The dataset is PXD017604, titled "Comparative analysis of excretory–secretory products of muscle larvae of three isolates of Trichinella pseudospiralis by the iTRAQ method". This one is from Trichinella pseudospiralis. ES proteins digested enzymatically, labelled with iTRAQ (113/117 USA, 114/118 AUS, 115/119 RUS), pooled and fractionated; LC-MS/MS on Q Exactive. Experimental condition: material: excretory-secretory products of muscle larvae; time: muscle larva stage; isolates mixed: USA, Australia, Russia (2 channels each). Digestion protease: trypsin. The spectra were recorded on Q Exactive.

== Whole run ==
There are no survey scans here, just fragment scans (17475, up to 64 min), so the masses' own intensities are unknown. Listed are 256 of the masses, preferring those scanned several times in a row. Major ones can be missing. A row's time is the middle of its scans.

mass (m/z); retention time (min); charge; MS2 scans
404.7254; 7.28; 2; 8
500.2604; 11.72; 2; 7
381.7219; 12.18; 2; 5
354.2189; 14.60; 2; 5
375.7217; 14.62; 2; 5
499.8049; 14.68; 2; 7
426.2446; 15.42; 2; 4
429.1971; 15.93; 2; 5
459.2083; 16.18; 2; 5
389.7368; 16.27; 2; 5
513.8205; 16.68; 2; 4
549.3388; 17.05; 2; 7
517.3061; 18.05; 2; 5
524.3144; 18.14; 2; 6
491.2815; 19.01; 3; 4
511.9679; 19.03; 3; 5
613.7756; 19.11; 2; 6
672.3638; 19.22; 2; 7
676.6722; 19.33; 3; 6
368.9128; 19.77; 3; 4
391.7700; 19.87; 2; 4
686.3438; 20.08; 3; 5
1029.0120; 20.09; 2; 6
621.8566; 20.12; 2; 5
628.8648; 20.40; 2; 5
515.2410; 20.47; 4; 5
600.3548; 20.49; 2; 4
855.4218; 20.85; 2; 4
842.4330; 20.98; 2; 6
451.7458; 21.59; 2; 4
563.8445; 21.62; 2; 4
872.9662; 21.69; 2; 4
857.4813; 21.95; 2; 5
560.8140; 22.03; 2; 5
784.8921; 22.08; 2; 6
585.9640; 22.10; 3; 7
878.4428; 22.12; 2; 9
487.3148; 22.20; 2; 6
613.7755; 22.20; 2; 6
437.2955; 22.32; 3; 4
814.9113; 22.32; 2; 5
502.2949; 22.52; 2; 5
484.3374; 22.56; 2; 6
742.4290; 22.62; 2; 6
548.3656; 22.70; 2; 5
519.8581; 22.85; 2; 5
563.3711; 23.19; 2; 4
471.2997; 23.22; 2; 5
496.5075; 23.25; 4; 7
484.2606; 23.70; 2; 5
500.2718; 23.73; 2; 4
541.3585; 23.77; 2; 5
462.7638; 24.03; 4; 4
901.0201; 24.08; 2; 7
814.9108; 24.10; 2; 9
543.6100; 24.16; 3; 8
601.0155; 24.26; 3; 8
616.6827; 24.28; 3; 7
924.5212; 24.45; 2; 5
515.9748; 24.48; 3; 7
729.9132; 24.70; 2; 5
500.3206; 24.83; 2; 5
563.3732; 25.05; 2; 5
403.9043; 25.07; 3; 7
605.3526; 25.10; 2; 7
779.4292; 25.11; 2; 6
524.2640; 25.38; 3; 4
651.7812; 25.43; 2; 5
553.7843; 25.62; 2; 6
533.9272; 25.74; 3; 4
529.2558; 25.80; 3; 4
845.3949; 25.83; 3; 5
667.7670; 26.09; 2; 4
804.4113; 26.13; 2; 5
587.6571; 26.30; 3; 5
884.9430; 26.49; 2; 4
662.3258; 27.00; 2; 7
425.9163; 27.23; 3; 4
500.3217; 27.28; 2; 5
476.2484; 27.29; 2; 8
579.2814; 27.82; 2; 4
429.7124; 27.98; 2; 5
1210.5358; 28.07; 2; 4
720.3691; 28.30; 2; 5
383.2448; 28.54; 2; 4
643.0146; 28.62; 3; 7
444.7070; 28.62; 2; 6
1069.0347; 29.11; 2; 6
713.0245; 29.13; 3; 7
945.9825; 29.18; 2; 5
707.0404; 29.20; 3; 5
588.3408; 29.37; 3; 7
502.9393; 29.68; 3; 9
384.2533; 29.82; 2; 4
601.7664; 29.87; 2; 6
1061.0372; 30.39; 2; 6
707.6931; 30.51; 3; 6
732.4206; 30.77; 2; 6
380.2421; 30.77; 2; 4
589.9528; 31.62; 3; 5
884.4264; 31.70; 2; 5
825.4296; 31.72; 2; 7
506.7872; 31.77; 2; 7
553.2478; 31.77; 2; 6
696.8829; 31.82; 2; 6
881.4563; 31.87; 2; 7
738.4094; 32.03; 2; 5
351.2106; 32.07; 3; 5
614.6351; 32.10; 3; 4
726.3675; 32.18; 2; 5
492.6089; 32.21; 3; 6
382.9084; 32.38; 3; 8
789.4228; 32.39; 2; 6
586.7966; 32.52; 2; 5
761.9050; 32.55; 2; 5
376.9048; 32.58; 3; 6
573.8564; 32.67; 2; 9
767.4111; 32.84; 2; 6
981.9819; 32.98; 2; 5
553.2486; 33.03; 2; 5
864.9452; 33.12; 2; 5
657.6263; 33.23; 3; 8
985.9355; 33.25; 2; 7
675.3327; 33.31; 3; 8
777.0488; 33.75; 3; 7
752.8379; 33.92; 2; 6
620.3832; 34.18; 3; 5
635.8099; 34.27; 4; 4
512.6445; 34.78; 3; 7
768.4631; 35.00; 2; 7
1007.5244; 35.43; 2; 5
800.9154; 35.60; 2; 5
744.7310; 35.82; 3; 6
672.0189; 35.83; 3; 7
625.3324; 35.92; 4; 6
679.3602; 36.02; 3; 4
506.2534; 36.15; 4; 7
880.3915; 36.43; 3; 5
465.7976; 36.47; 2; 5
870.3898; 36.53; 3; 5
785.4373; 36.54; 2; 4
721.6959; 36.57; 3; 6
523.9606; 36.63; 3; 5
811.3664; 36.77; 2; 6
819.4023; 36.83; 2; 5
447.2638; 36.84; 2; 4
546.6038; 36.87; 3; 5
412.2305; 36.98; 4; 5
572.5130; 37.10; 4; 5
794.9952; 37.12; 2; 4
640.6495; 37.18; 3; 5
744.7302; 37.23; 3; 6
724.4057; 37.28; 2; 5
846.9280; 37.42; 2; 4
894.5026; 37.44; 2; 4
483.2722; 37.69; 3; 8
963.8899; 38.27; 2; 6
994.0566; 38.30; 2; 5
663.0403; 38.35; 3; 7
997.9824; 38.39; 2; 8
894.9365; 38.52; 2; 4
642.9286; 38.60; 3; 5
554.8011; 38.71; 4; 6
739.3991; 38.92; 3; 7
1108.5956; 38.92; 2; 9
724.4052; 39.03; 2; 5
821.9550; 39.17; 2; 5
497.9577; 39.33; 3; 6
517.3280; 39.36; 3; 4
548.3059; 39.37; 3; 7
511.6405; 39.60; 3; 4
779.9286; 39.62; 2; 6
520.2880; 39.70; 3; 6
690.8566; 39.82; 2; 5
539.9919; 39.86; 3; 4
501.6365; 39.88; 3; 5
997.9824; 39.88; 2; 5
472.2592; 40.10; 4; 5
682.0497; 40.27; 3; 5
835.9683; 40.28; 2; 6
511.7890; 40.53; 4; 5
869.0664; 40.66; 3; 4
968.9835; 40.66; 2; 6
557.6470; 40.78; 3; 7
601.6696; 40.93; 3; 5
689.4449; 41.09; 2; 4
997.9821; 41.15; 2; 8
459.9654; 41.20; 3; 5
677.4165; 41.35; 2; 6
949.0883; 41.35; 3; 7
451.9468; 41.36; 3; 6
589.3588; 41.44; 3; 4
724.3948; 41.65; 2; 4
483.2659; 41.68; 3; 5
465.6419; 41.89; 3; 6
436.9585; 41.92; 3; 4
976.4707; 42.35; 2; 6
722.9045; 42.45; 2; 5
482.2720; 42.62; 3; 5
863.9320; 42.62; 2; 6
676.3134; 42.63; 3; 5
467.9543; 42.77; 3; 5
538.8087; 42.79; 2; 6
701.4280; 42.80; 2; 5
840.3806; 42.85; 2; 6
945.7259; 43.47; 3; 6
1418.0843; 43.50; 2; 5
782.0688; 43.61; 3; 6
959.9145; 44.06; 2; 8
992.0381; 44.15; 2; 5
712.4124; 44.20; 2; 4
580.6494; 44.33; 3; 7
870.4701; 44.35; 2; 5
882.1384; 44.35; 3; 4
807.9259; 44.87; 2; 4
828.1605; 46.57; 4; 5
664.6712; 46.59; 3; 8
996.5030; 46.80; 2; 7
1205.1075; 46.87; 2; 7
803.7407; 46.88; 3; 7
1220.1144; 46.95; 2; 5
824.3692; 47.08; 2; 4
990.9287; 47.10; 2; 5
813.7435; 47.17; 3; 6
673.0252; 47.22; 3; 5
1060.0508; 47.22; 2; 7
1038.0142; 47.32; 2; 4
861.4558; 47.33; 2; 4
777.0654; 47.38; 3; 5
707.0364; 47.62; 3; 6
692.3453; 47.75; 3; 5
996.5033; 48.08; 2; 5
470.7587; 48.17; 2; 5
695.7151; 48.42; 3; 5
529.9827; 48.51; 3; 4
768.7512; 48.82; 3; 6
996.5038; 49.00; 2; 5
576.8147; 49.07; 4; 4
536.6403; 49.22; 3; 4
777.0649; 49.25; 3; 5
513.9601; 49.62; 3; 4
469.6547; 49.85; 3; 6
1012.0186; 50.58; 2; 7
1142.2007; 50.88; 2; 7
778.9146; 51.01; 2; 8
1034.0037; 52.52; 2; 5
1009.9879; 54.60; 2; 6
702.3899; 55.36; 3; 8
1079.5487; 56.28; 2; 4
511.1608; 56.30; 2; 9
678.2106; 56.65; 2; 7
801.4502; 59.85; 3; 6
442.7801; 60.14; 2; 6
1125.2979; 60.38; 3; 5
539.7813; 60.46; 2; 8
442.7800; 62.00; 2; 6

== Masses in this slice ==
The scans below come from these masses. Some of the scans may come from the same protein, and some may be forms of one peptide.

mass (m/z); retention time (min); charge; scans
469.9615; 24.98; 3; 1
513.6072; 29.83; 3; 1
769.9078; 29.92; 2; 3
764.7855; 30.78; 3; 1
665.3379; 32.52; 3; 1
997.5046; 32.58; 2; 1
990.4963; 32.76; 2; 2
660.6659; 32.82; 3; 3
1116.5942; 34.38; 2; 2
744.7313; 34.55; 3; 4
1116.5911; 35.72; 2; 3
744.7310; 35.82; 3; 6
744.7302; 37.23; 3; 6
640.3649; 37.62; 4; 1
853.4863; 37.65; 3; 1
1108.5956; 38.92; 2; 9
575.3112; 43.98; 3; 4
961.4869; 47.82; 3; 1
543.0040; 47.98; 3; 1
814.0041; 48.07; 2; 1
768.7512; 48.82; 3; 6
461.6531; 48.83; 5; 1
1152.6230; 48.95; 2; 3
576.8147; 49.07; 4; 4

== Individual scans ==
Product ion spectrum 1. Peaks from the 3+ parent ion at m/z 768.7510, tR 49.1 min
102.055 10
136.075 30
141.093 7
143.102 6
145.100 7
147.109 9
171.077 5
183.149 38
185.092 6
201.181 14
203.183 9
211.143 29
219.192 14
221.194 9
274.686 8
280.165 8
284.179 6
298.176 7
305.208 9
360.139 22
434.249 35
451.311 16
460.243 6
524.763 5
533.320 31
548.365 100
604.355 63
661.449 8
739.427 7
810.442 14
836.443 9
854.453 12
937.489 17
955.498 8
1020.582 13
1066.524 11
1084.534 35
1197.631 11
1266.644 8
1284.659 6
Ions assigned: 451.311 [y1] | 548.365 [y2] | 274.686 [y2++] | 661.449 [y3] | 810.442 [y4] | 1020.582 [y6] | 434.249 [b1] | 533.320 [b2] | 604.355 [b3] | 854.453 [b5] | 955.498 [b6] | 1084.534 [b7] | 1197.631 [b8] | 1284.659 [b9] | 836.443 [b5-H2O] | 937.489 [b6-H2O] | 1066.524 [b7-H2O] | 1266.644 [b9-H2O] | 183.149 [internal PI-CO] | 185.092 [internal SP] | 211.143 [internal PI] | 360.139 [internal PIC(mmts)] | 102.055 [imm E] | 136.075 [imm Y] | 305.208 [whole tag]
ID: (itraq8)-EVAYSTEISPIC(mmts)LPK(itraq8)
Probability correct: 0.99

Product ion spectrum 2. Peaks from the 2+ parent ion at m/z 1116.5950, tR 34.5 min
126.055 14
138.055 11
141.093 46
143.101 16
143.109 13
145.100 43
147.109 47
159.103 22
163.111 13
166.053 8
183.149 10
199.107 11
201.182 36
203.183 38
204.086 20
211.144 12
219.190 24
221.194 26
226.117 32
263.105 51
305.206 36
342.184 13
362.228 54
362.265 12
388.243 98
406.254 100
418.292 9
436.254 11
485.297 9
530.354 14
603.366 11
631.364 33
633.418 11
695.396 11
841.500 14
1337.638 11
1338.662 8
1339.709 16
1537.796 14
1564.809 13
Ions assigned: 166.053 [y1] | 263.105 [y2] | 695.396 [y3] | 406.254 [b1] | 631.364 [b3] | 841.500 [b5] | 1337.638 [b9] | 1537.796 [b11] | 199.107 [y2-CH4SO] | 485.297 [b2-H2O] | 603.366 [a3] | 436.254 [internal PQPI] | 633.418 [internal TVK(itraq8)]
ID: (itraq8)-TPQPIMYSDTVK(itraq8)PM(ox)
Probability correct: 0.80

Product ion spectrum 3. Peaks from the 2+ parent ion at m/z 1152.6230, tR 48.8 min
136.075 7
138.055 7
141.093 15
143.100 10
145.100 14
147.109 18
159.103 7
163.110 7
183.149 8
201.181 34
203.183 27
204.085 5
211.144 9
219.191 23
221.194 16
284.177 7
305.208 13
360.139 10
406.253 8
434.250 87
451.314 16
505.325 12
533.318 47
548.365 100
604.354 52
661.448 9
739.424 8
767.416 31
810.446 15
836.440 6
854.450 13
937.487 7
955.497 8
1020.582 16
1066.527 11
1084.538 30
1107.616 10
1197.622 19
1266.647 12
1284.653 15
Same neutral mass as scan 1, at another charge and at about the same time. Shared peaks include scan 1's b7, b8, b9, y1, y2, y3, y4 and y6.
Ions assigned: 451.314 [y1] | 548.365 [y2] | 661.448 [y3] | 810.446 [y4] | 1020.582 [y6] | 1107.616 [y7] | 434.250 [b1] | 533.318 [b2] | 604.354 [b3] | 767.416 [b4] | 854.450 [b5] | 955.497 [b6] | 1084.538 [b7] | 1197.622 [b8] | 1284.653 [b9] | 836.440 [b5-H2O] | 937.487 [b6-H2O] | 1066.527 [b7-H2O] | 1266.647 [b9-H2O] | 406.253 [a1] | 505.325 [a2] | 739.424 [a4] | 183.149 [internal PI-CO] | 211.144 [internal PI] | 360.139 [internal PIC(mmts)] | 136.075 [imm Y] | 305.208 [whole tag]
ID: (itraq8)-EVAYSTEISPIC(mmts)LPK(itraq8)
Probability correct: 0.99

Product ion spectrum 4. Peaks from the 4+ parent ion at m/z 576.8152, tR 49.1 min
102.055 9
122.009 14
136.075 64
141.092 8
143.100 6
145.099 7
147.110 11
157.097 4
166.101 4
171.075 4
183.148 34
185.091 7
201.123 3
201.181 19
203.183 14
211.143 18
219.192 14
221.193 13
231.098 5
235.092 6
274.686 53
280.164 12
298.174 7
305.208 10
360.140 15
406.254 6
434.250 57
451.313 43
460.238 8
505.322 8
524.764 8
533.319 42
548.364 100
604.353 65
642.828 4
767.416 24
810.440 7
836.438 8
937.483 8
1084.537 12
Same neutral mass as scan 3, at another charge and at about the same time. Shared peaks include that scan's b1, b2, b3, b4, b7, y1, y2 and y4.
Ions assigned: 451.313 [y1] | 548.364 [y2] | 274.686 [y2++] | 810.440 [y4] | 434.250 [b1] | 533.319 [b2] | 604.353 [b3] | 767.416 [b4] | 1084.537 [b7] | 836.438 [b5-H2O] | 937.483 [b6-H2O] | 406.254 [a1] | 505.322 [a2] | 157.097 [internal SP-CO] | 183.148 [internal PI-CO] | 185.091 [internal SP] | 201.123 [internal IS] | 211.143 [internal PI] | 280.164 [internal ISP-H2O] | 298.174 [internal ISP] | 102.055 [imm E] | 136.075 [imm Y] | 305.208 [whole tag]
ID: (itraq8)-EVAYSTEISPIC(mmts)LPK(itraq8)
Probability correct: 0.99

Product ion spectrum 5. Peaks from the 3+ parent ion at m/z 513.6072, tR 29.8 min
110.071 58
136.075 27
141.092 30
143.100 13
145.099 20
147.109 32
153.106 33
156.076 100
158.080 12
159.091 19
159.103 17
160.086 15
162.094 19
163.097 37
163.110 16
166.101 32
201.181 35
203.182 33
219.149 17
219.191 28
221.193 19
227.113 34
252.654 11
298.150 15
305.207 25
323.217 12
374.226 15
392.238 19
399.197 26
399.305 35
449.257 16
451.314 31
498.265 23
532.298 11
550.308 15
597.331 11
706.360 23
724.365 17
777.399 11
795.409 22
Ions assigned: 156.076 [y1] | 227.113 [y2] | 298.150 [y3] | 399.197 [y4] | 498.265 [y5] | 597.331 [y6] | 392.238 [b1] | 550.308 [b3] | 724.365 [b5] | 795.409 [b6] | 532.298 [b3-H2O] | 706.360 [b5-H2O] | 777.399 [b6-H2O] | 110.071 [imm H]
ID: (itraq8)-SGTSSAFVVTAAH
Probability correct: 0.99

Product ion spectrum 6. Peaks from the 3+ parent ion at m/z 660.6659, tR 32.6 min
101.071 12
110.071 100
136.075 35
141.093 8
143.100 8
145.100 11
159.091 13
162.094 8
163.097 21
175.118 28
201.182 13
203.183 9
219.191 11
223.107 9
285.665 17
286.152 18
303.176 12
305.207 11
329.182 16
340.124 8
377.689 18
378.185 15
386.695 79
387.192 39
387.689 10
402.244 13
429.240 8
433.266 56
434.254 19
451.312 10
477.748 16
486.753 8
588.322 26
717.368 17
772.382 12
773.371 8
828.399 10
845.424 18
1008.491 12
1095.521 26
Ions assigned: 175.118 [y1] | 303.176 [y2] | 402.244 [y3] | 588.322 [y4] | 717.368 [y5] | 845.424 [y6] | 1008.491 [y7] | 1095.521 [y8] | 433.266 [b1] | 285.665 [b2++] | 329.182 [b3++] | 772.382 [b4] | 386.695 [b4++] | 486.753 [b6++] | 286.152 [y2-NH3] | 828.399 [y6-NH3] | 377.689 [b4-H2O++] | 378.185 [b4-NH3++] | 477.748 [b6-H2O++] | 340.124 [internal HSD] | 101.071 [imm Q] | 110.071 [imm H] | 136.075 [imm Y] | 159.091 [imm W]
ID: (itraq8)-QHSDISYQEWVQR
Probability correct: 0.99

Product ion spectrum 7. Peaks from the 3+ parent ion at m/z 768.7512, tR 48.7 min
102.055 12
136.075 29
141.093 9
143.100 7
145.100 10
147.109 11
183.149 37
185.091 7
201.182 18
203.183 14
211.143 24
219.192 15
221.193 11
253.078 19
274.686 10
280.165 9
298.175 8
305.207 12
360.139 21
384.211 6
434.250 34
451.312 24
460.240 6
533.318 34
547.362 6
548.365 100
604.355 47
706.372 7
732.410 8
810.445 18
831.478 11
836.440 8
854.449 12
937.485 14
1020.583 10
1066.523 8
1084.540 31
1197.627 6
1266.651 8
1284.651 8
The same neutral mass as scan 4, in a different charge state and at about the same time. Recurring here: scan 4's b1, b2, b3, b7, y1, y2, y2++ and y4.
Ions assigned: 451.312 [y1] | 548.365 [y2] | 274.686 [y2++] | 810.445 [y4] | 1020.583 [y6] | 434.250 [b1] | 533.318 [b2] | 604.355 [b3] | 854.449 [b5] | 1084.540 [b7] | 1197.627 [b8] | 1284.651 [b9] | 836.440 [b5-H2O] | 937.485 [b6-H2O] | 1066.523 [b7-H2O] | 1266.651 [b9-H2O] | 183.149 [internal PI-CO] | 185.091 [internal SP] | 211.143 [internal PI] | 280.165 [internal ISP-H2O] | 298.175 [internal ISP] | 360.139 [internal PIC(mmts)] | 102.055 [imm E] | 136.075 [imm Y] | 305.207 [whole tag]
ID: (itraq8)-EVAYSTEISPIC(mmts)LPK(itraq8)
Probability correct: 0.99

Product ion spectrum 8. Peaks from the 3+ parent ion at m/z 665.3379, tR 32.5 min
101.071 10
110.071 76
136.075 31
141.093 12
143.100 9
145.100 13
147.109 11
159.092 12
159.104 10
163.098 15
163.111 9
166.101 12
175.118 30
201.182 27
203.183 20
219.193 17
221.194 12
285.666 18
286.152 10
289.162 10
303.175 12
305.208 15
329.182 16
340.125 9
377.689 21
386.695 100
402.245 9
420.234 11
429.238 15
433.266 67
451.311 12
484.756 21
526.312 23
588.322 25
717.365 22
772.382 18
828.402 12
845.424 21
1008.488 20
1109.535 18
Ions assigned: 175.118 [y1] | 303.175 [y2] | 402.245 [y3] | 588.322 [y4] | 717.365 [y5] | 845.424 [y6] | 1008.488 [y7] | 1109.535 [y8] | 433.266 [b1] | 285.666 [b2++] | 329.182 [b3++] | 772.382 [b4] | 386.695 [b4++] | 286.152 [y2-NH3] | 828.402 [y6-NH3] | 377.689 [b4-H2O++] | 484.756 [b6-H2O++] | 340.125 [internal HSD] | 101.071 [imm Q] | 110.071 [imm H] | 136.075 [imm Y] | 159.092 [imm W]
ID: (itraq8)-QHSDITYQEWVQR
Probability correct: 0.99

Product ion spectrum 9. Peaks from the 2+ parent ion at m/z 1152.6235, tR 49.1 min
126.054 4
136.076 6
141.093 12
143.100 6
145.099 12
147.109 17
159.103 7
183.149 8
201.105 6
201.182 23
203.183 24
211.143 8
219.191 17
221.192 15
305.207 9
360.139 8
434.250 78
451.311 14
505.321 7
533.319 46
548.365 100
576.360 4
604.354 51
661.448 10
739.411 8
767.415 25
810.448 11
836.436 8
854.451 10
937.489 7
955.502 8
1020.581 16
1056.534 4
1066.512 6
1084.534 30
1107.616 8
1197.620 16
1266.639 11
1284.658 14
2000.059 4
Same neutral mass as scan 7, at another charge and at about the same time. Recurring here: that scan's b5, b7, b8, b9, y1, y2, y4 and y6.
Ions assigned: 451.311 [y1] | 548.365 [y2] | 661.448 [y3] | 810.448 [y4] | 1020.581 [y6] | 1107.616 [y7] | 434.250 [b1] | 533.319 [b2] | 604.354 [b3] | 767.415 [b4] | 854.451 [b5] | 955.502 [b6] | 1084.534 [b7] | 1197.620 [b8] | 1284.658 [b9] | 836.436 [b5-H2O] | 937.489 [b6-H2O] | 1066.512 [b7-H2O] | 1266.639 [b9-H2O] | 505.321 [a2] | 576.360 [a3] | 183.149 [internal PI-CO] | 211.143 [internal PI] | 360.139 [internal PIC(mmts)] | 136.076 [imm Y] | 305.207 [whole tag]
ID: (itraq8)-EVAYSTEISPIC(mmts)LPK(itraq8)
Probability correct: 0.99

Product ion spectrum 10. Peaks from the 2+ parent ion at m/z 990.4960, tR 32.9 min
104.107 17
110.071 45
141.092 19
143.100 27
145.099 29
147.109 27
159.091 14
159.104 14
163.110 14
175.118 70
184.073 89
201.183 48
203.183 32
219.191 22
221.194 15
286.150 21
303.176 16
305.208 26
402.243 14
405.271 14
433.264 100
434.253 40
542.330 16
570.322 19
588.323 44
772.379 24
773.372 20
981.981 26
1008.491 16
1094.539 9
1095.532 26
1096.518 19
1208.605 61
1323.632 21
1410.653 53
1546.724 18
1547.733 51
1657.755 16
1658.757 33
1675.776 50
Same neutral mass as scan 6, in a different charge state and at about the same time. The peaks in common include scan 6's b1, b4, y1, y2, y3, y4, y7 and y8.
Ions assigned: 175.118 [y1] | 303.176 [y2] | 402.243 [y3] | 588.323 [y4] | 1008.491 [y7] | 1095.532 [y8] | 1208.605 [y9] | 1323.632 [y10] | 1410.653 [y11] | 1547.733 [y12] | 433.264 [b1] | 570.322 [b2] | 772.379 [b4] | 286.150 [y2-NH3] | 405.271 [a1] | 542.330 [a2] | 981.981 [prec-NH3++] | 110.071 [imm H] | 159.091 [imm W]
ID: (itraq8)-QHSDISYQEWVQR
Probability correct: 0.99

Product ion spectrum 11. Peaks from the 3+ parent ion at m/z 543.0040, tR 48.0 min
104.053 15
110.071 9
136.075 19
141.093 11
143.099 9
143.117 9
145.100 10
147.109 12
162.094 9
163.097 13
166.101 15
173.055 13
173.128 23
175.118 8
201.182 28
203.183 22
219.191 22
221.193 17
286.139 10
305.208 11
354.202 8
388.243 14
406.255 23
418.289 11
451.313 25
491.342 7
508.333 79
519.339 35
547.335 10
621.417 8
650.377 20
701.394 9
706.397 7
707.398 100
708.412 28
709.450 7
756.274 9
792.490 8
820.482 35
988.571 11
Ions assigned: 451.313 [y1] | 508.333 [y2] | 621.417 [y3] | 406.255 [b1] | 519.339 [b2] | 650.377 [b3] | 707.398 [b4] | 820.482 [b5] | 988.571 [b7-H2O] | 491.342 [a2] | 792.490 [a5] | 104.053 [imm M] | 305.208 [whole tag]
ID: (itraq8)-TLMGIVSLGK(itraq8)
Probability correct: 0.99

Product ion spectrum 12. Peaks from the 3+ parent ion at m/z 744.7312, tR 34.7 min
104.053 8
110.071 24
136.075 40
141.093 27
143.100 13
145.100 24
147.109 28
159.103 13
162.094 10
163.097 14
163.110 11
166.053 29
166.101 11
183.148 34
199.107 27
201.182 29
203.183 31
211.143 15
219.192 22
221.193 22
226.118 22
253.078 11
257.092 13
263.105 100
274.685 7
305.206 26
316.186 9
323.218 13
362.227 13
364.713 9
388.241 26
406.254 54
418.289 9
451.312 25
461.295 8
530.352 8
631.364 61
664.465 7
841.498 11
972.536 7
Ions assigned: 166.053 [y1] | 263.105 [y2] | 406.254 [b1] | 631.364 [b3] | 841.498 [b5] | 972.536 [b6] | 199.107 [y2-CH4SO] | 104.053 [imm M] | 136.075 [imm Y] | 305.206 [whole tag]
ID: (itraq8)-TPQPIMYSDTVK(itraq8)PM(ox)
Probability correct: 0.90

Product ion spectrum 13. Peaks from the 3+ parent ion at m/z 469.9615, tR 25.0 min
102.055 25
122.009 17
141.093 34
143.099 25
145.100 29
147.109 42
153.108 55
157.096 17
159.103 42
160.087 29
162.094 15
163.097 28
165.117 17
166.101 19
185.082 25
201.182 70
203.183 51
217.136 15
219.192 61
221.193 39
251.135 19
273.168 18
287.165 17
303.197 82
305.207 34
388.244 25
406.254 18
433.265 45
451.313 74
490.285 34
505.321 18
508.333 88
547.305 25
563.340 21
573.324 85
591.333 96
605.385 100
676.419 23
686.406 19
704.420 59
Ions assigned: 451.313 [y1] | 508.333 [y2] | 605.385 [y3] | 303.197 [y3++] | 433.265 [b1] | 490.285 [b2] | 591.333 [b3] | 704.420 [b4] | 573.324 [b3-H2O] | 686.406 [b4-H2O] | 563.340 [a3] | 676.419 [a4] | 305.207 [whole tag]
ID: (itraq8)-QGTIVPGK(itraq8)
Probability correct: 0.99

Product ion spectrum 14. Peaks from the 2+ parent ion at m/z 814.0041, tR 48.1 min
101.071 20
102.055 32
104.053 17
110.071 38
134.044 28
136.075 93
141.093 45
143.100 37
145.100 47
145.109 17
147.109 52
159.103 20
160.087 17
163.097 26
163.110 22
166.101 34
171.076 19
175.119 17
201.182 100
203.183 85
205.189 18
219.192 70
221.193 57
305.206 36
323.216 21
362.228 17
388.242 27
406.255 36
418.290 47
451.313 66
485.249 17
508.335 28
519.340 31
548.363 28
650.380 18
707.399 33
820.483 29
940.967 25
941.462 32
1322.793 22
The same neutral mass as scan 11, in a different charge state and at about the same time. Recurring here: scan 11's b1, b2, b3, b4, b5, y1 and y2.
Ions assigned: 451.313 [y1] | 508.335 [y2] | 406.255 [b1] | 519.340 [b2] | 650.380 [b3] | 707.399 [b4] | 820.483 [b5] | 104.053 [imm M]
ID: (itraq8)-TLMGIVSLGK(itraq8)
Probability correct: 0.99

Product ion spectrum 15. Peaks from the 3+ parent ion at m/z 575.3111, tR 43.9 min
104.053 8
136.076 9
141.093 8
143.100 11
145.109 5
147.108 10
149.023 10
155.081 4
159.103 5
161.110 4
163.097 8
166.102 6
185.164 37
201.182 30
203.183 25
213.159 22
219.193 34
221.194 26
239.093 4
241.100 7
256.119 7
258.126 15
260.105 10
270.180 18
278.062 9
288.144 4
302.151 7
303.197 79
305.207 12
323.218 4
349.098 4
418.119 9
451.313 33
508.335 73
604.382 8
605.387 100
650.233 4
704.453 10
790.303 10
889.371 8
Against scan 13, the neutral mass is about 316.05 Da heavier. Shared peaks include that scan's y1, y2, y3 and y3++.
Ions assigned: 451.313 [y1] | 508.335 [y2] | 605.387 [y3] | 303.197 [y3++] | 704.453 [y4] | 213.159 [b2] | 270.180 [b3] | 889.371 [b9-H2O] | 185.164 [a2] | 155.081 [internal PG] | 260.105 [internal GMA] | 278.062 [internal C(mmts)Q] | 302.151 [internal LGM] | 349.098 [internal AC(mmts)Q] | 104.053 [imm M] | 305.207 [whole tag]
ID: VLGMAC(mmts)QGTIVPGK(itraq8)
Probability correct: 0.90

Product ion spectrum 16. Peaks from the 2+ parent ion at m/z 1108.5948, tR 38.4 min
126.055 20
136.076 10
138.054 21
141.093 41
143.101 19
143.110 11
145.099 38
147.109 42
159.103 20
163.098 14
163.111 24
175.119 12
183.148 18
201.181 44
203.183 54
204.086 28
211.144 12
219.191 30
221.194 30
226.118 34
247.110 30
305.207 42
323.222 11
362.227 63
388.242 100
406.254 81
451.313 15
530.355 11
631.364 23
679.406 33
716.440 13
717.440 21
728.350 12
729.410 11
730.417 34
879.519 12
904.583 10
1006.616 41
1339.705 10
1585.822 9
Against scan 12, this peptide measures about 16.00 Da lighter. Shared peaks include scan 12's b1 and b3. Shifted by that mass: scan 12's y2 to 247.110.
Ions assigned: 247.110 [y2] | 679.406 [y3] | 879.519 [y5] | 1585.822 [y11] | 406.254 [b1] | 631.364 [b3] | 136.076 [imm Y] | 305.207 [whole tag]
ID: (itraq8)-TPQPIMYSDTVK(itraq8)PM
Probability correct: 0.70

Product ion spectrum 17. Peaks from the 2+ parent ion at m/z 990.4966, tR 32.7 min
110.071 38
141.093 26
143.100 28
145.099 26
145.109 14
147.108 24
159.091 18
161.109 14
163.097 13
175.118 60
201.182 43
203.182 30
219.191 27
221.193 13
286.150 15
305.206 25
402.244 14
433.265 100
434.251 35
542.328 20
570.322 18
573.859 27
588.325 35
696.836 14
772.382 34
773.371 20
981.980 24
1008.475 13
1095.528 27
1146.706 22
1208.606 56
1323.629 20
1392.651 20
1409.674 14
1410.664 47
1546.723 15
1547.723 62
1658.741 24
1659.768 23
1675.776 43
Same precursor as scan 10 and at about the same time. Shared peaks include that scan's y3, y4, y7, y8, y9, y10, y11 and y12.
Ions assigned: 175.118 [y1] | 402.244 [y3] | 588.325 [y4] | 1008.475 [y7] | 1095.528 [y8] | 1208.606 [y9] | 1323.629 [y10] | 1410.664 [y11] | 1547.723 [y12] | 433.265 [b1] | 570.322 [b2] | 772.382 [b4] | 1392.651 [b9] | 696.836 [b9++] | 286.150 [y2-NH3] | 542.328 [a2] | 981.980 [prec-NH3++] | 110.071 [imm H] | 159.091 [imm W]
ID: (itraq8)-QHSDISYQEWVQR
Probability correct: 0.99

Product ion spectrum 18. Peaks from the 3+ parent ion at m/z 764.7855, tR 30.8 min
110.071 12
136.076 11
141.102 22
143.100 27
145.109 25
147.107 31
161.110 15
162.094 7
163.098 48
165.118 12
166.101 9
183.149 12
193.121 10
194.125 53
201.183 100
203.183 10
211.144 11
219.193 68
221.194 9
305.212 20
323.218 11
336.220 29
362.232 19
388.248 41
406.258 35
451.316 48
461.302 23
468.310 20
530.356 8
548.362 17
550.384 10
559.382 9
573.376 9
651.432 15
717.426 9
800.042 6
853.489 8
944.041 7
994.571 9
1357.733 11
Ions assigned: 451.316 [y1] | 550.384 [y2] | 651.432 [y3] | 853.489 [y5] | 1357.733 [y9] | 944.041 [y11++] | 406.258 [b1] | 468.310 [b3++] | 573.376 [b5++] | 136.076 [imm Y] | 305.212 [whole tag]
ID: (itraq8)-TPK(itraq8)PIMYSDTVK(itraq8)
Probability correct: 0.99

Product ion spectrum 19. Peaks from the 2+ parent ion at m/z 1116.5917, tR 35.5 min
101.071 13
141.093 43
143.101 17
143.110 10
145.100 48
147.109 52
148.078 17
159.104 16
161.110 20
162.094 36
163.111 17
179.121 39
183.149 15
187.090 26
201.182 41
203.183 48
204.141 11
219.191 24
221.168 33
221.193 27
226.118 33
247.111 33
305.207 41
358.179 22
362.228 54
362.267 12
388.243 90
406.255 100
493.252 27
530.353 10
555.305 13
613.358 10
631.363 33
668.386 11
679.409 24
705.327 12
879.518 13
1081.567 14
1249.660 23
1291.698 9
Ions assigned: 247.111 [y2] | 679.409 [y3] | 879.518 [y5] | 1081.567 [y7] | 406.255 [b1] | 631.363 [b3] | 613.358 [b3-H2O] | 101.071 [imm Q] | 305.207 [whole tag]
ID: (itraq8)-TPQPIM(ox)YSDTVK(itraq8)PM
Probability correct: 0.75

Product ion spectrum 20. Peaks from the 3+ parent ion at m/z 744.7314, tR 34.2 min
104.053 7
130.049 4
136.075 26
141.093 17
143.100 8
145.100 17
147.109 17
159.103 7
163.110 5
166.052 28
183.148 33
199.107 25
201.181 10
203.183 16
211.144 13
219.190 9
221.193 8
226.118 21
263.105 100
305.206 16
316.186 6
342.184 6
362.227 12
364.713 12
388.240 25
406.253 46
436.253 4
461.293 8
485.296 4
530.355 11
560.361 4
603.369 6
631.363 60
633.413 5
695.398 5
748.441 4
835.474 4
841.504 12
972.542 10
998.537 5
Same precursor as scan 12 and at about the same time. Recurring here: that scan's b1, b3, b5, b6, y1 and y2.
Ions assigned: 166.052 [y1] | 263.105 [y2] | 695.398 [y3] | 406.253 [b1] | 631.363 [b3] | 841.504 [b5] | 972.542 [b6] | 199.107 [y2-CH4SO] | 485.296 [b2-H2O] | 603.369 [a3] | 183.148 [internal PI-CO] | 211.144 [internal PI] | 226.118 [internal PQ] | 342.184 [internal PIM] | 436.253 [internal PQPI] | 530.355 [internal K(itraq8)P] | 748.441 [internal DTVK(itraq8)] | 104.053 [imm M] | 136.075 [imm Y]
ID: (itraq8)-TPQPIMYSDTVK(itraq8)PM(ox)
Probability correct: 0.99

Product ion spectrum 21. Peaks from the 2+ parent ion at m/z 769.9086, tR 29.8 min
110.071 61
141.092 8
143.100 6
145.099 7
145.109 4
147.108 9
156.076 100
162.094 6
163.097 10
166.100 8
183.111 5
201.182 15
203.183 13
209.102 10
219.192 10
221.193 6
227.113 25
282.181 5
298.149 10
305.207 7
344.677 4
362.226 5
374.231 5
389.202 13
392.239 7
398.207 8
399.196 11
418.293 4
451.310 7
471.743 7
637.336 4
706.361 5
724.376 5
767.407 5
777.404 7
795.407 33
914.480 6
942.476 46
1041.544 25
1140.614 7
The same neutral mass as scan 5, at another charge and at about the same time. Recurring here: scan 5's b1, b5, b6, y1, y2, y3 and y4.
Ions assigned: 156.076 [y1] | 227.113 [y2] | 298.149 [y3] | 399.196 [y4] | 392.239 [b1] | 637.336 [b4] | 724.376 [b5] | 795.407 [b6] | 942.476 [b7] | 1041.544 [b8] | 1140.614 [b9] | 209.102 [y2-H2O] | 706.361 [b5-H2O] | 777.404 [b6-H2O] | 914.480 [a7] | 110.071 [imm H]
ID: (itraq8)-SGTSSAFVVTAAH
Probability correct: 0.99

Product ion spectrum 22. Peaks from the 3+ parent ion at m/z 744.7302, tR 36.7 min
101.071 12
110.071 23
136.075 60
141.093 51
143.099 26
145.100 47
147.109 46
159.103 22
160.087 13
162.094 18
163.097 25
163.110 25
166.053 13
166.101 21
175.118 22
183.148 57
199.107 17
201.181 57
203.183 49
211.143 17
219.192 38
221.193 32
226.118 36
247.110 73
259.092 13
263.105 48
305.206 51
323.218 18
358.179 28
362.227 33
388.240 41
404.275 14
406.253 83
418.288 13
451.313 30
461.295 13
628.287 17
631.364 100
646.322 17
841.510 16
Ions assigned: 247.110 [y2] | 406.253 [b1] | 631.364 [b3] | 841.510 [b5] | 358.179 [internal PIM(ox)] | 101.071 [imm Q] | 136.075 [imm Y]
ID: (itraq8)-TPQPIM(ox)YSDTVK(itraq8)PM
Probability correct: 0.20
Not ruled out: (itraq8)-TPQPIMYSDTVK(itraq8)PM(ox), 0.20
Too few site-determining ions to place the modification firmly.

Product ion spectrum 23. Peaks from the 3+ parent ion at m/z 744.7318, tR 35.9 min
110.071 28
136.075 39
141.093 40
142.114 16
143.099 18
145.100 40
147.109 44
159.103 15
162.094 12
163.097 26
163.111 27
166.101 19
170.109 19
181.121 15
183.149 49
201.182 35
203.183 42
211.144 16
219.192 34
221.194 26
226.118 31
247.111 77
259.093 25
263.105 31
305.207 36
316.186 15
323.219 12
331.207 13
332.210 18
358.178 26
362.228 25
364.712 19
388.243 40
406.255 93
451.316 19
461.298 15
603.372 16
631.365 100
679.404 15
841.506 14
The same precursor as scan 20, but 2 min later. A modification may sit on another residue here, which would move the fragments between the two sites. The peaks in common include that scan's b1, b3 and b5.
Ions assigned: 247.111 [y2] | 679.404 [y3] | 406.255 [b1] | 631.365 [b3] | 841.506 [b5] | 603.372 [a3] | 358.178 [internal PIM(ox)] | 136.075 [imm Y] | 305.207 [whole tag]
ID: (itraq8)-TPQPIM(ox)YSDTVK(itraq8)PM
Probability correct: 0.85

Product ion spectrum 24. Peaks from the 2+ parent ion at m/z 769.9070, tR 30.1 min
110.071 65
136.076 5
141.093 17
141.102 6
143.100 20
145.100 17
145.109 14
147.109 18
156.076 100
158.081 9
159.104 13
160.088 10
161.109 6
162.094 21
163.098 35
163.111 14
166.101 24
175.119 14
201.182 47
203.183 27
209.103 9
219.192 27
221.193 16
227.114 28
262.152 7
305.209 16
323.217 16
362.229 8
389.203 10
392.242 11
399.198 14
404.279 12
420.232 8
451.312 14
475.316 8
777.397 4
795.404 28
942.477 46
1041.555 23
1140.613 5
Same neutral mass as scan 5, in a different charge state and at about the same time. Shared peaks include scan 5's b1, b6, y1, y2 and y4.
Ions assigned: 156.076 [y1] | 227.114 [y2] | 399.198 [y4] | 392.242 [b1] | 795.404 [b6] | 942.477 [b7] | 1041.555 [b8] | 1140.613 [b9] | 209.103 [y2-H2O] | 777.397 [b6-H2O] | 110.071 [imm H] | 305.209 [whole tag]
ID: (itraq8)-SGTSSAFVVTAAH
Probability correct: 0.99

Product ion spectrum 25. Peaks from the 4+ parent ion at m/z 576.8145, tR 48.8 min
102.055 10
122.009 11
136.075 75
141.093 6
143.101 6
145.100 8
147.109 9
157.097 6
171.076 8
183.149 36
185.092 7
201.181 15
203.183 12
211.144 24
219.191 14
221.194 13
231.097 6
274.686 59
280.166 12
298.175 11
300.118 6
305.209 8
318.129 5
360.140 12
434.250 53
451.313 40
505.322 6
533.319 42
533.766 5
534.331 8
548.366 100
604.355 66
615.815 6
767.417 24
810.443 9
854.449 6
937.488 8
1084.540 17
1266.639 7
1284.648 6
Same neutral mass as scan 1, in a different charge state and at about the same time. Shared peaks include scan 1's b3, b5, b7, b9, y1, y2, y2++ and y4.
Ions assigned: 451.313 [y1] | 548.366 [y2] | 274.686 [y2++] | 810.443 [y4] | 434.250 [b1] | 533.319 [b2] | 604.355 [b3] | 767.417 [b4] | 854.449 [b5] | 1084.540 [b7] | 1284.648 [b9] | 937.488 [b6-H2O] | 1266.639 [b9-H2O] | 505.322 [a2] | 157.097 [internal SP-CO] | 183.149 [internal PI-CO] | 185.092 [internal SP] | 211.144 [internal PI] | 231.097 [internal TE] | 298.175 [internal ISP] | 300.118 [internal STE-H2O] | 318.129 [internal STE] | 360.140 [internal PIC(mmts)] | 102.055 [imm E] | 136.075 [imm Y] | 305.209 [whole tag]
ID: (itraq8)-EVAYSTEISPIC(mmts)LPK(itraq8)
Probability correct: 0.99

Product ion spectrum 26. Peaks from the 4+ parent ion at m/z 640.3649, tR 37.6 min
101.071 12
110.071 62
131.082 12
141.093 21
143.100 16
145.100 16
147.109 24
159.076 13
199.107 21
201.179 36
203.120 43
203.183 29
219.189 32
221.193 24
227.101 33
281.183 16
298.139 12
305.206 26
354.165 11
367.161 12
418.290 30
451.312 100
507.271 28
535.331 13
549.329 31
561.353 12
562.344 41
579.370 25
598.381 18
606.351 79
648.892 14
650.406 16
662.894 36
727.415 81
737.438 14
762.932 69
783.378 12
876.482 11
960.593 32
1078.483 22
Ions assigned: 451.312 [y1] | 579.370 [y2] | 650.406 [y3] | 737.438 [y4] | 418.290 [b1] | 960.593 [b7] | 549.329 [b8++] | 606.351 [b9++] | 662.894 [b10++] | 727.415 [b11++] | 762.932 [b12++] | 562.344 [y2-NH3] | 131.082 [internal AS-CO] | 159.076 [internal AS] | 199.107 [internal PE-CO] | 227.101 [internal PE] | 298.139 [internal EAP] | 101.071 [imm Q] | 110.071 [imm H]
ID: (itraq8)-ITVTLGAHNIEAPEASAQK(itraq8)
Probability correct: 0.99

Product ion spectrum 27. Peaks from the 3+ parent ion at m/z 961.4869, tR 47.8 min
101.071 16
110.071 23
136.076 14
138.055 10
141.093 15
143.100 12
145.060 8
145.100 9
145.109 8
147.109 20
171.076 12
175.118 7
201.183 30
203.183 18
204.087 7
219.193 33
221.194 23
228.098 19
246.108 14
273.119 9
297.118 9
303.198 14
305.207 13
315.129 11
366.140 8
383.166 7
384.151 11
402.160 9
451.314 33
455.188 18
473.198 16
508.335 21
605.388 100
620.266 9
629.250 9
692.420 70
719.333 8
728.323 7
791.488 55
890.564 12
Ions assigned: 451.314 [y1] | 508.335 [y2] | 605.388 [y3] | 303.198 [y3++] | 692.420 [y4] | 791.488 [y5] | 890.564 [y6] | 145.060 [b2] | 246.108 [b3] | 228.098 [b3-H2O] | 315.129 [b4-H2O] | 402.160 [b5-H2O] | 473.198 [b6-H2O] | 620.266 [b7-H2O] | 719.333 [b8-H2O] | 273.119 [internal QGS] | 101.071 [imm Q] | 110.071 [imm H]
ID: SGTSSAFVVTAAHC(mmts)VQQGSQVVSPGK(itraq8)
Probability correct: 0.90

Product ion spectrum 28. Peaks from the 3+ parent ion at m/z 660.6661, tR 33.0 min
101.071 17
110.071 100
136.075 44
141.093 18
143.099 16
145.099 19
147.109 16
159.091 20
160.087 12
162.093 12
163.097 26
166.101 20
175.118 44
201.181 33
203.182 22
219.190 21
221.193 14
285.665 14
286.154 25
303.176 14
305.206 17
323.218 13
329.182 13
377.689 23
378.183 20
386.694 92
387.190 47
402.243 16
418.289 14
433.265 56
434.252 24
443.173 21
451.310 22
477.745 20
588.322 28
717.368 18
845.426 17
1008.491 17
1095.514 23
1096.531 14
The same precursor as scan 6 and at about the same time. Recurring here: scan 6's y1, y2, y3, y4, y5, y6, y7 and y8.
Ions assigned: 175.118 [y1] | 303.176 [y2] | 402.243 [y3] | 588.322 [y4] | 717.368 [y5] | 845.426 [y6] | 1008.491 [y7] | 1095.514 [y8] | 433.265 [b1] | 285.665 [b2++] | 329.182 [b3++] | 386.694 [b4++] | 286.154 [y2-NH3] | 377.689 [b4-H2O++] | 378.183 [b4-NH3++] | 477.745 [b6-H2O++] | 101.071 [imm Q] | 110.071 [imm H] | 136.075 [imm Y] | 159.091 [imm W]
ID: (itraq8)-QHSDISYQEWVQR
Probability correct: 0.99

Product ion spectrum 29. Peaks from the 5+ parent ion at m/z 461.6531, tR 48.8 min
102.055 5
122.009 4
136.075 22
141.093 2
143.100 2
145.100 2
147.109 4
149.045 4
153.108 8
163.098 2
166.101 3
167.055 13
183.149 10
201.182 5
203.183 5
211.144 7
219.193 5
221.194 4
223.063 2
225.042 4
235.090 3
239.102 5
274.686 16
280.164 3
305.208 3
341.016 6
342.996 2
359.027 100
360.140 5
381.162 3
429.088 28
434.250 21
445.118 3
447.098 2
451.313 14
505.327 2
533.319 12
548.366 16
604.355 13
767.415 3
Same neutral mass as scan 25, at another charge and at about the same time. Shared peaks include scan 25's b1, b2, b3, b4, y1, y2 and y2++.
Ions assigned: 451.313 [y1] | 548.366 [y2] | 274.686 [y2++] | 434.250 [b1] | 533.319 [b2] | 604.355 [b3] | 767.415 [b4] | 505.327 [a2] | 360.140 [internal PIC(mmts)] | 102.055 [imm E] | 136.075 [imm Y] | 305.208 [whole tag]
ID: (itraq8)-EVAYSTEISPIC(mmts)LPK(itraq8)
Probability correct: 0.90

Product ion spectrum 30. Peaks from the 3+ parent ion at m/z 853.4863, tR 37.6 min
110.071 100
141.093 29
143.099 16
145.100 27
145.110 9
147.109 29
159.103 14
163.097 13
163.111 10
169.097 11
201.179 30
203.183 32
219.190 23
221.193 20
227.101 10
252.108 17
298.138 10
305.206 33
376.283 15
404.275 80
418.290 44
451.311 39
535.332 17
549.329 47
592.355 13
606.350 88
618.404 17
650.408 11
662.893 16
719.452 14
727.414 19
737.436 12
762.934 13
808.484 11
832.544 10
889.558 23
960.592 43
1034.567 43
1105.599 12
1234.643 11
The same neutral mass as scan 26, in a different charge state and at about the same time. Recurring here: scan 26's b8++, b9++, b10++, b11++, b12++, y1, y3 and y4.
Ions assigned: 451.311 [y1] | 650.408 [y3] | 737.436 [y4] | 808.484 [y5] | 1034.567 [y7] | 1105.599 [y8] | 1234.643 [y9] | 418.290 [b1] | 618.404 [b3] | 719.452 [b4] | 832.544 [b5] | 889.558 [b6] | 960.592 [b7] | 549.329 [b8++] | 606.350 [b9++] | 662.893 [b10++] | 727.414 [b11++] | 762.934 [b12++] | 169.097 [internal AP] | 227.101 [internal PE] | 252.108 [internal HN] | 298.138 [internal EAP] | 110.071 [imm H]
ID: (itraq8)-ITVTLGAHNIEAPEASAQK(itraq8)
Probability correct: 0.99

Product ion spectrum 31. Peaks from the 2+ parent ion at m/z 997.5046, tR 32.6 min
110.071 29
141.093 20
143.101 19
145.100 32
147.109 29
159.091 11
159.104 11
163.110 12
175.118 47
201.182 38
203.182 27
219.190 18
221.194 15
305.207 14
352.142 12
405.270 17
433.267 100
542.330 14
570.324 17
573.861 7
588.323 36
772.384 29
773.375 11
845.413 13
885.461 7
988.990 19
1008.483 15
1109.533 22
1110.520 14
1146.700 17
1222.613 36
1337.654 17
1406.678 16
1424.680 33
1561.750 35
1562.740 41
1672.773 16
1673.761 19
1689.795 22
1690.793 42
Same neutral mass as scan 8, at another charge and at about the same time. Shared peaks include that scan's b1, b4, y1, y4, y6, y7 and y8.
Ions assigned: 175.118 [y1] | 588.323 [y4] | 845.413 [y6] | 1008.483 [y7] | 1109.533 [y8] | 1222.613 [y9] | 1337.654 [y10] | 1424.680 [y11] | 1561.750 [y12] | 433.267 [b1] | 570.324 [b2] | 772.384 [b4] | 885.461 [b5] | 1406.678 [b9] | 405.270 [a1] | 542.330 [a2] | 988.990 [prec-NH3++] | 110.071 [imm H] | 159.091 [imm W]
ID: (itraq8)-QHSDITYQEWVQR
Probability correct: 0.99

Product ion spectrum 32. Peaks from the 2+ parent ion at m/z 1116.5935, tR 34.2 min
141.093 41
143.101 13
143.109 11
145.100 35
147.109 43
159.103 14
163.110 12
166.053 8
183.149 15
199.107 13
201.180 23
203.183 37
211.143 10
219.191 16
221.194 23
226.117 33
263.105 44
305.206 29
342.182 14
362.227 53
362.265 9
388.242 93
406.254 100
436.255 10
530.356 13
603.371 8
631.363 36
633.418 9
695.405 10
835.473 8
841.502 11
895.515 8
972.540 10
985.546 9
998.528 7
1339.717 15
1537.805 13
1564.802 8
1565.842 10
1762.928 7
Same neutral mass as scan 20, in a different charge state and at about the same time. Shared peaks include scan 20's b1, b3, b5, b6, y1, y2 and y3.
Ions assigned: 166.053 [y1] | 263.105 [y2] | 695.405 [y3] | 895.515 [y5] | 406.254 [b1] | 631.363 [b3] | 841.502 [b5] | 972.540 [b6] | 1537.805 [b11] | 985.546 [b12++] | 199.107 [y2-CH4SO] | 1762.928 [y13-CH4SO] | 603.371 [a3] | 342.182 [internal PIM] | 436.255 [internal PQPI] | 633.418 [internal TVK(itraq8)]
ID: (itraq8)-TPQPIMYSDTVK(itraq8)PM(ox)
Probability correct: 0.98

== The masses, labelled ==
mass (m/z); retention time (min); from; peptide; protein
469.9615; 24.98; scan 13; (itraq8)-QGTIVPGK(itraq8); Peptidase S1 domain-containing protein (A0A0V0YLJ7)
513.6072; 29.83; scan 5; (itraq8)-SGTSSAFVVTAAH; Cyth3
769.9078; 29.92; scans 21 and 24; (itraq8)-SGTSSAFVVTAAH; Cyth3
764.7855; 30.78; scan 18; (itraq8)-TPK(itraq8)PIMYSDTVK(itraq8); a variant or close relative of Peptidase S1 domain-containing protein (A0A0V0YLJ7)
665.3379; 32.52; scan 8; (itraq8)-QHSDITYQEWVQR; a variant or close relative of Peptidase S1 domain-containing protein (A0A0V0YLJ7)
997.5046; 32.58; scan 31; (itraq8)-QHSDITYQEWVQR; a variant or close relative of Peptidase S1 domain-containing protein (A0A0V0YLJ7)
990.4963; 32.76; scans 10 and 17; (itraq8)-QHSDISYQEWVQR; a variant or close relative of Peptidase S1 domain-containing protein (A0A0V0YLJ7)
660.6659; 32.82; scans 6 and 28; (itraq8)-QHSDISYQEWVQR; a variant or close relative of Peptidase S1 domain-containing protein (A0A0V0YLJ7)
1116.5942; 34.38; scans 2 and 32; (itraq8)-TPQPIMYSDTVK(itraq8)PM(ox); Peptidase S1 domain-containing protein (A0A0V0YLJ7)
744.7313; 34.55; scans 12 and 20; (itraq8)-TPQPIMYSDTVK(itraq8)PM(ox); Peptidase S1 domain-containing protein (A0A0V0YLJ7)
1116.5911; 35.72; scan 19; (itraq8)-TPQPIM(ox)YSDTVK(itraq8)PM (uncertain); Peptidase S1 domain-containing protein (A0A0V0YLJ7), if the peptide is right
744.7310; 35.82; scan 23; (itraq8)-TPQPIM(ox)YSDTVK(itraq8)PM; Peptidase S1 domain-containing protein (A0A0V0YLJ7)
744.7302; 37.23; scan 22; (itraq8)-TPQPIM(ox)YSDTVK(itraq8)PM (only a guess); Peptidase S1 domain-containing protein (A0A0V0YLJ7), if the peptide is right
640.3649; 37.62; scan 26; (itraq8)-ITVTLGAHNIEAPEASAQK(itraq8); Cyth3
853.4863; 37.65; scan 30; (itraq8)-ITVTLGAHNIEAPEASAQK(itraq8); Cyth3
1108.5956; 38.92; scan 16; (itraq8)-TPQPIMYSDTVK(itraq8)PM (uncertain); Peptidase S1 domain-containing protein (A0A0V0YLJ7), if the peptide is right
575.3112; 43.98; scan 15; VLGMAC(mmts)QGTIVPGK(itraq8); Peptidase S1 domain-containing protein (A0A0V0YLJ7)
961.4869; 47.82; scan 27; SGTSSAFVVTAAHC(mmts)VQQGSQVVSPGK(itraq8); Cyth3
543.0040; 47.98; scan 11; (itraq8)-TLMGIVSLGK(itraq8); Cyth3
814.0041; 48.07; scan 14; (itraq8)-TLMGIVSLGK(itraq8); Cyth3
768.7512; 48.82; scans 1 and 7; (itraq8)-EVAYSTEISPIC(mmts)LPK(itraq8); Cyth3
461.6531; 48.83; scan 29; (itraq8)-EVAYSTEISPIC(mmts)LPK(itraq8); Cyth3
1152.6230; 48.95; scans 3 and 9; (itraq8)-EVAYSTEISPIC(mmts)LPK(itraq8); Cyth3
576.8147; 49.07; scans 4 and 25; (itraq8)-EVAYSTEISPIC(mmts)LPK(itraq8); Cyth3

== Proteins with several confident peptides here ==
- Scans 1, 3, 4, 5, 7, 9, 11, 14, 21, 24, 25, 26, 27, 29 and 30: 5 peptides of Cytohesin-3 (Cyth3, A0A0V1J1U1). These scans cover residues 76-120, 148-162 and 242-251 of its 672 residues.
- Scans 6, 8, 10, 12, 13, 15, 17, 18, 20, 23, 28, 31 and 32: 6 peptides of Peptidase S1 domain-containing protein (T4E_3930, A0A0V0YLJ7) or of its close relatives. Scans 2, 16, 19 and 22 may belong here too.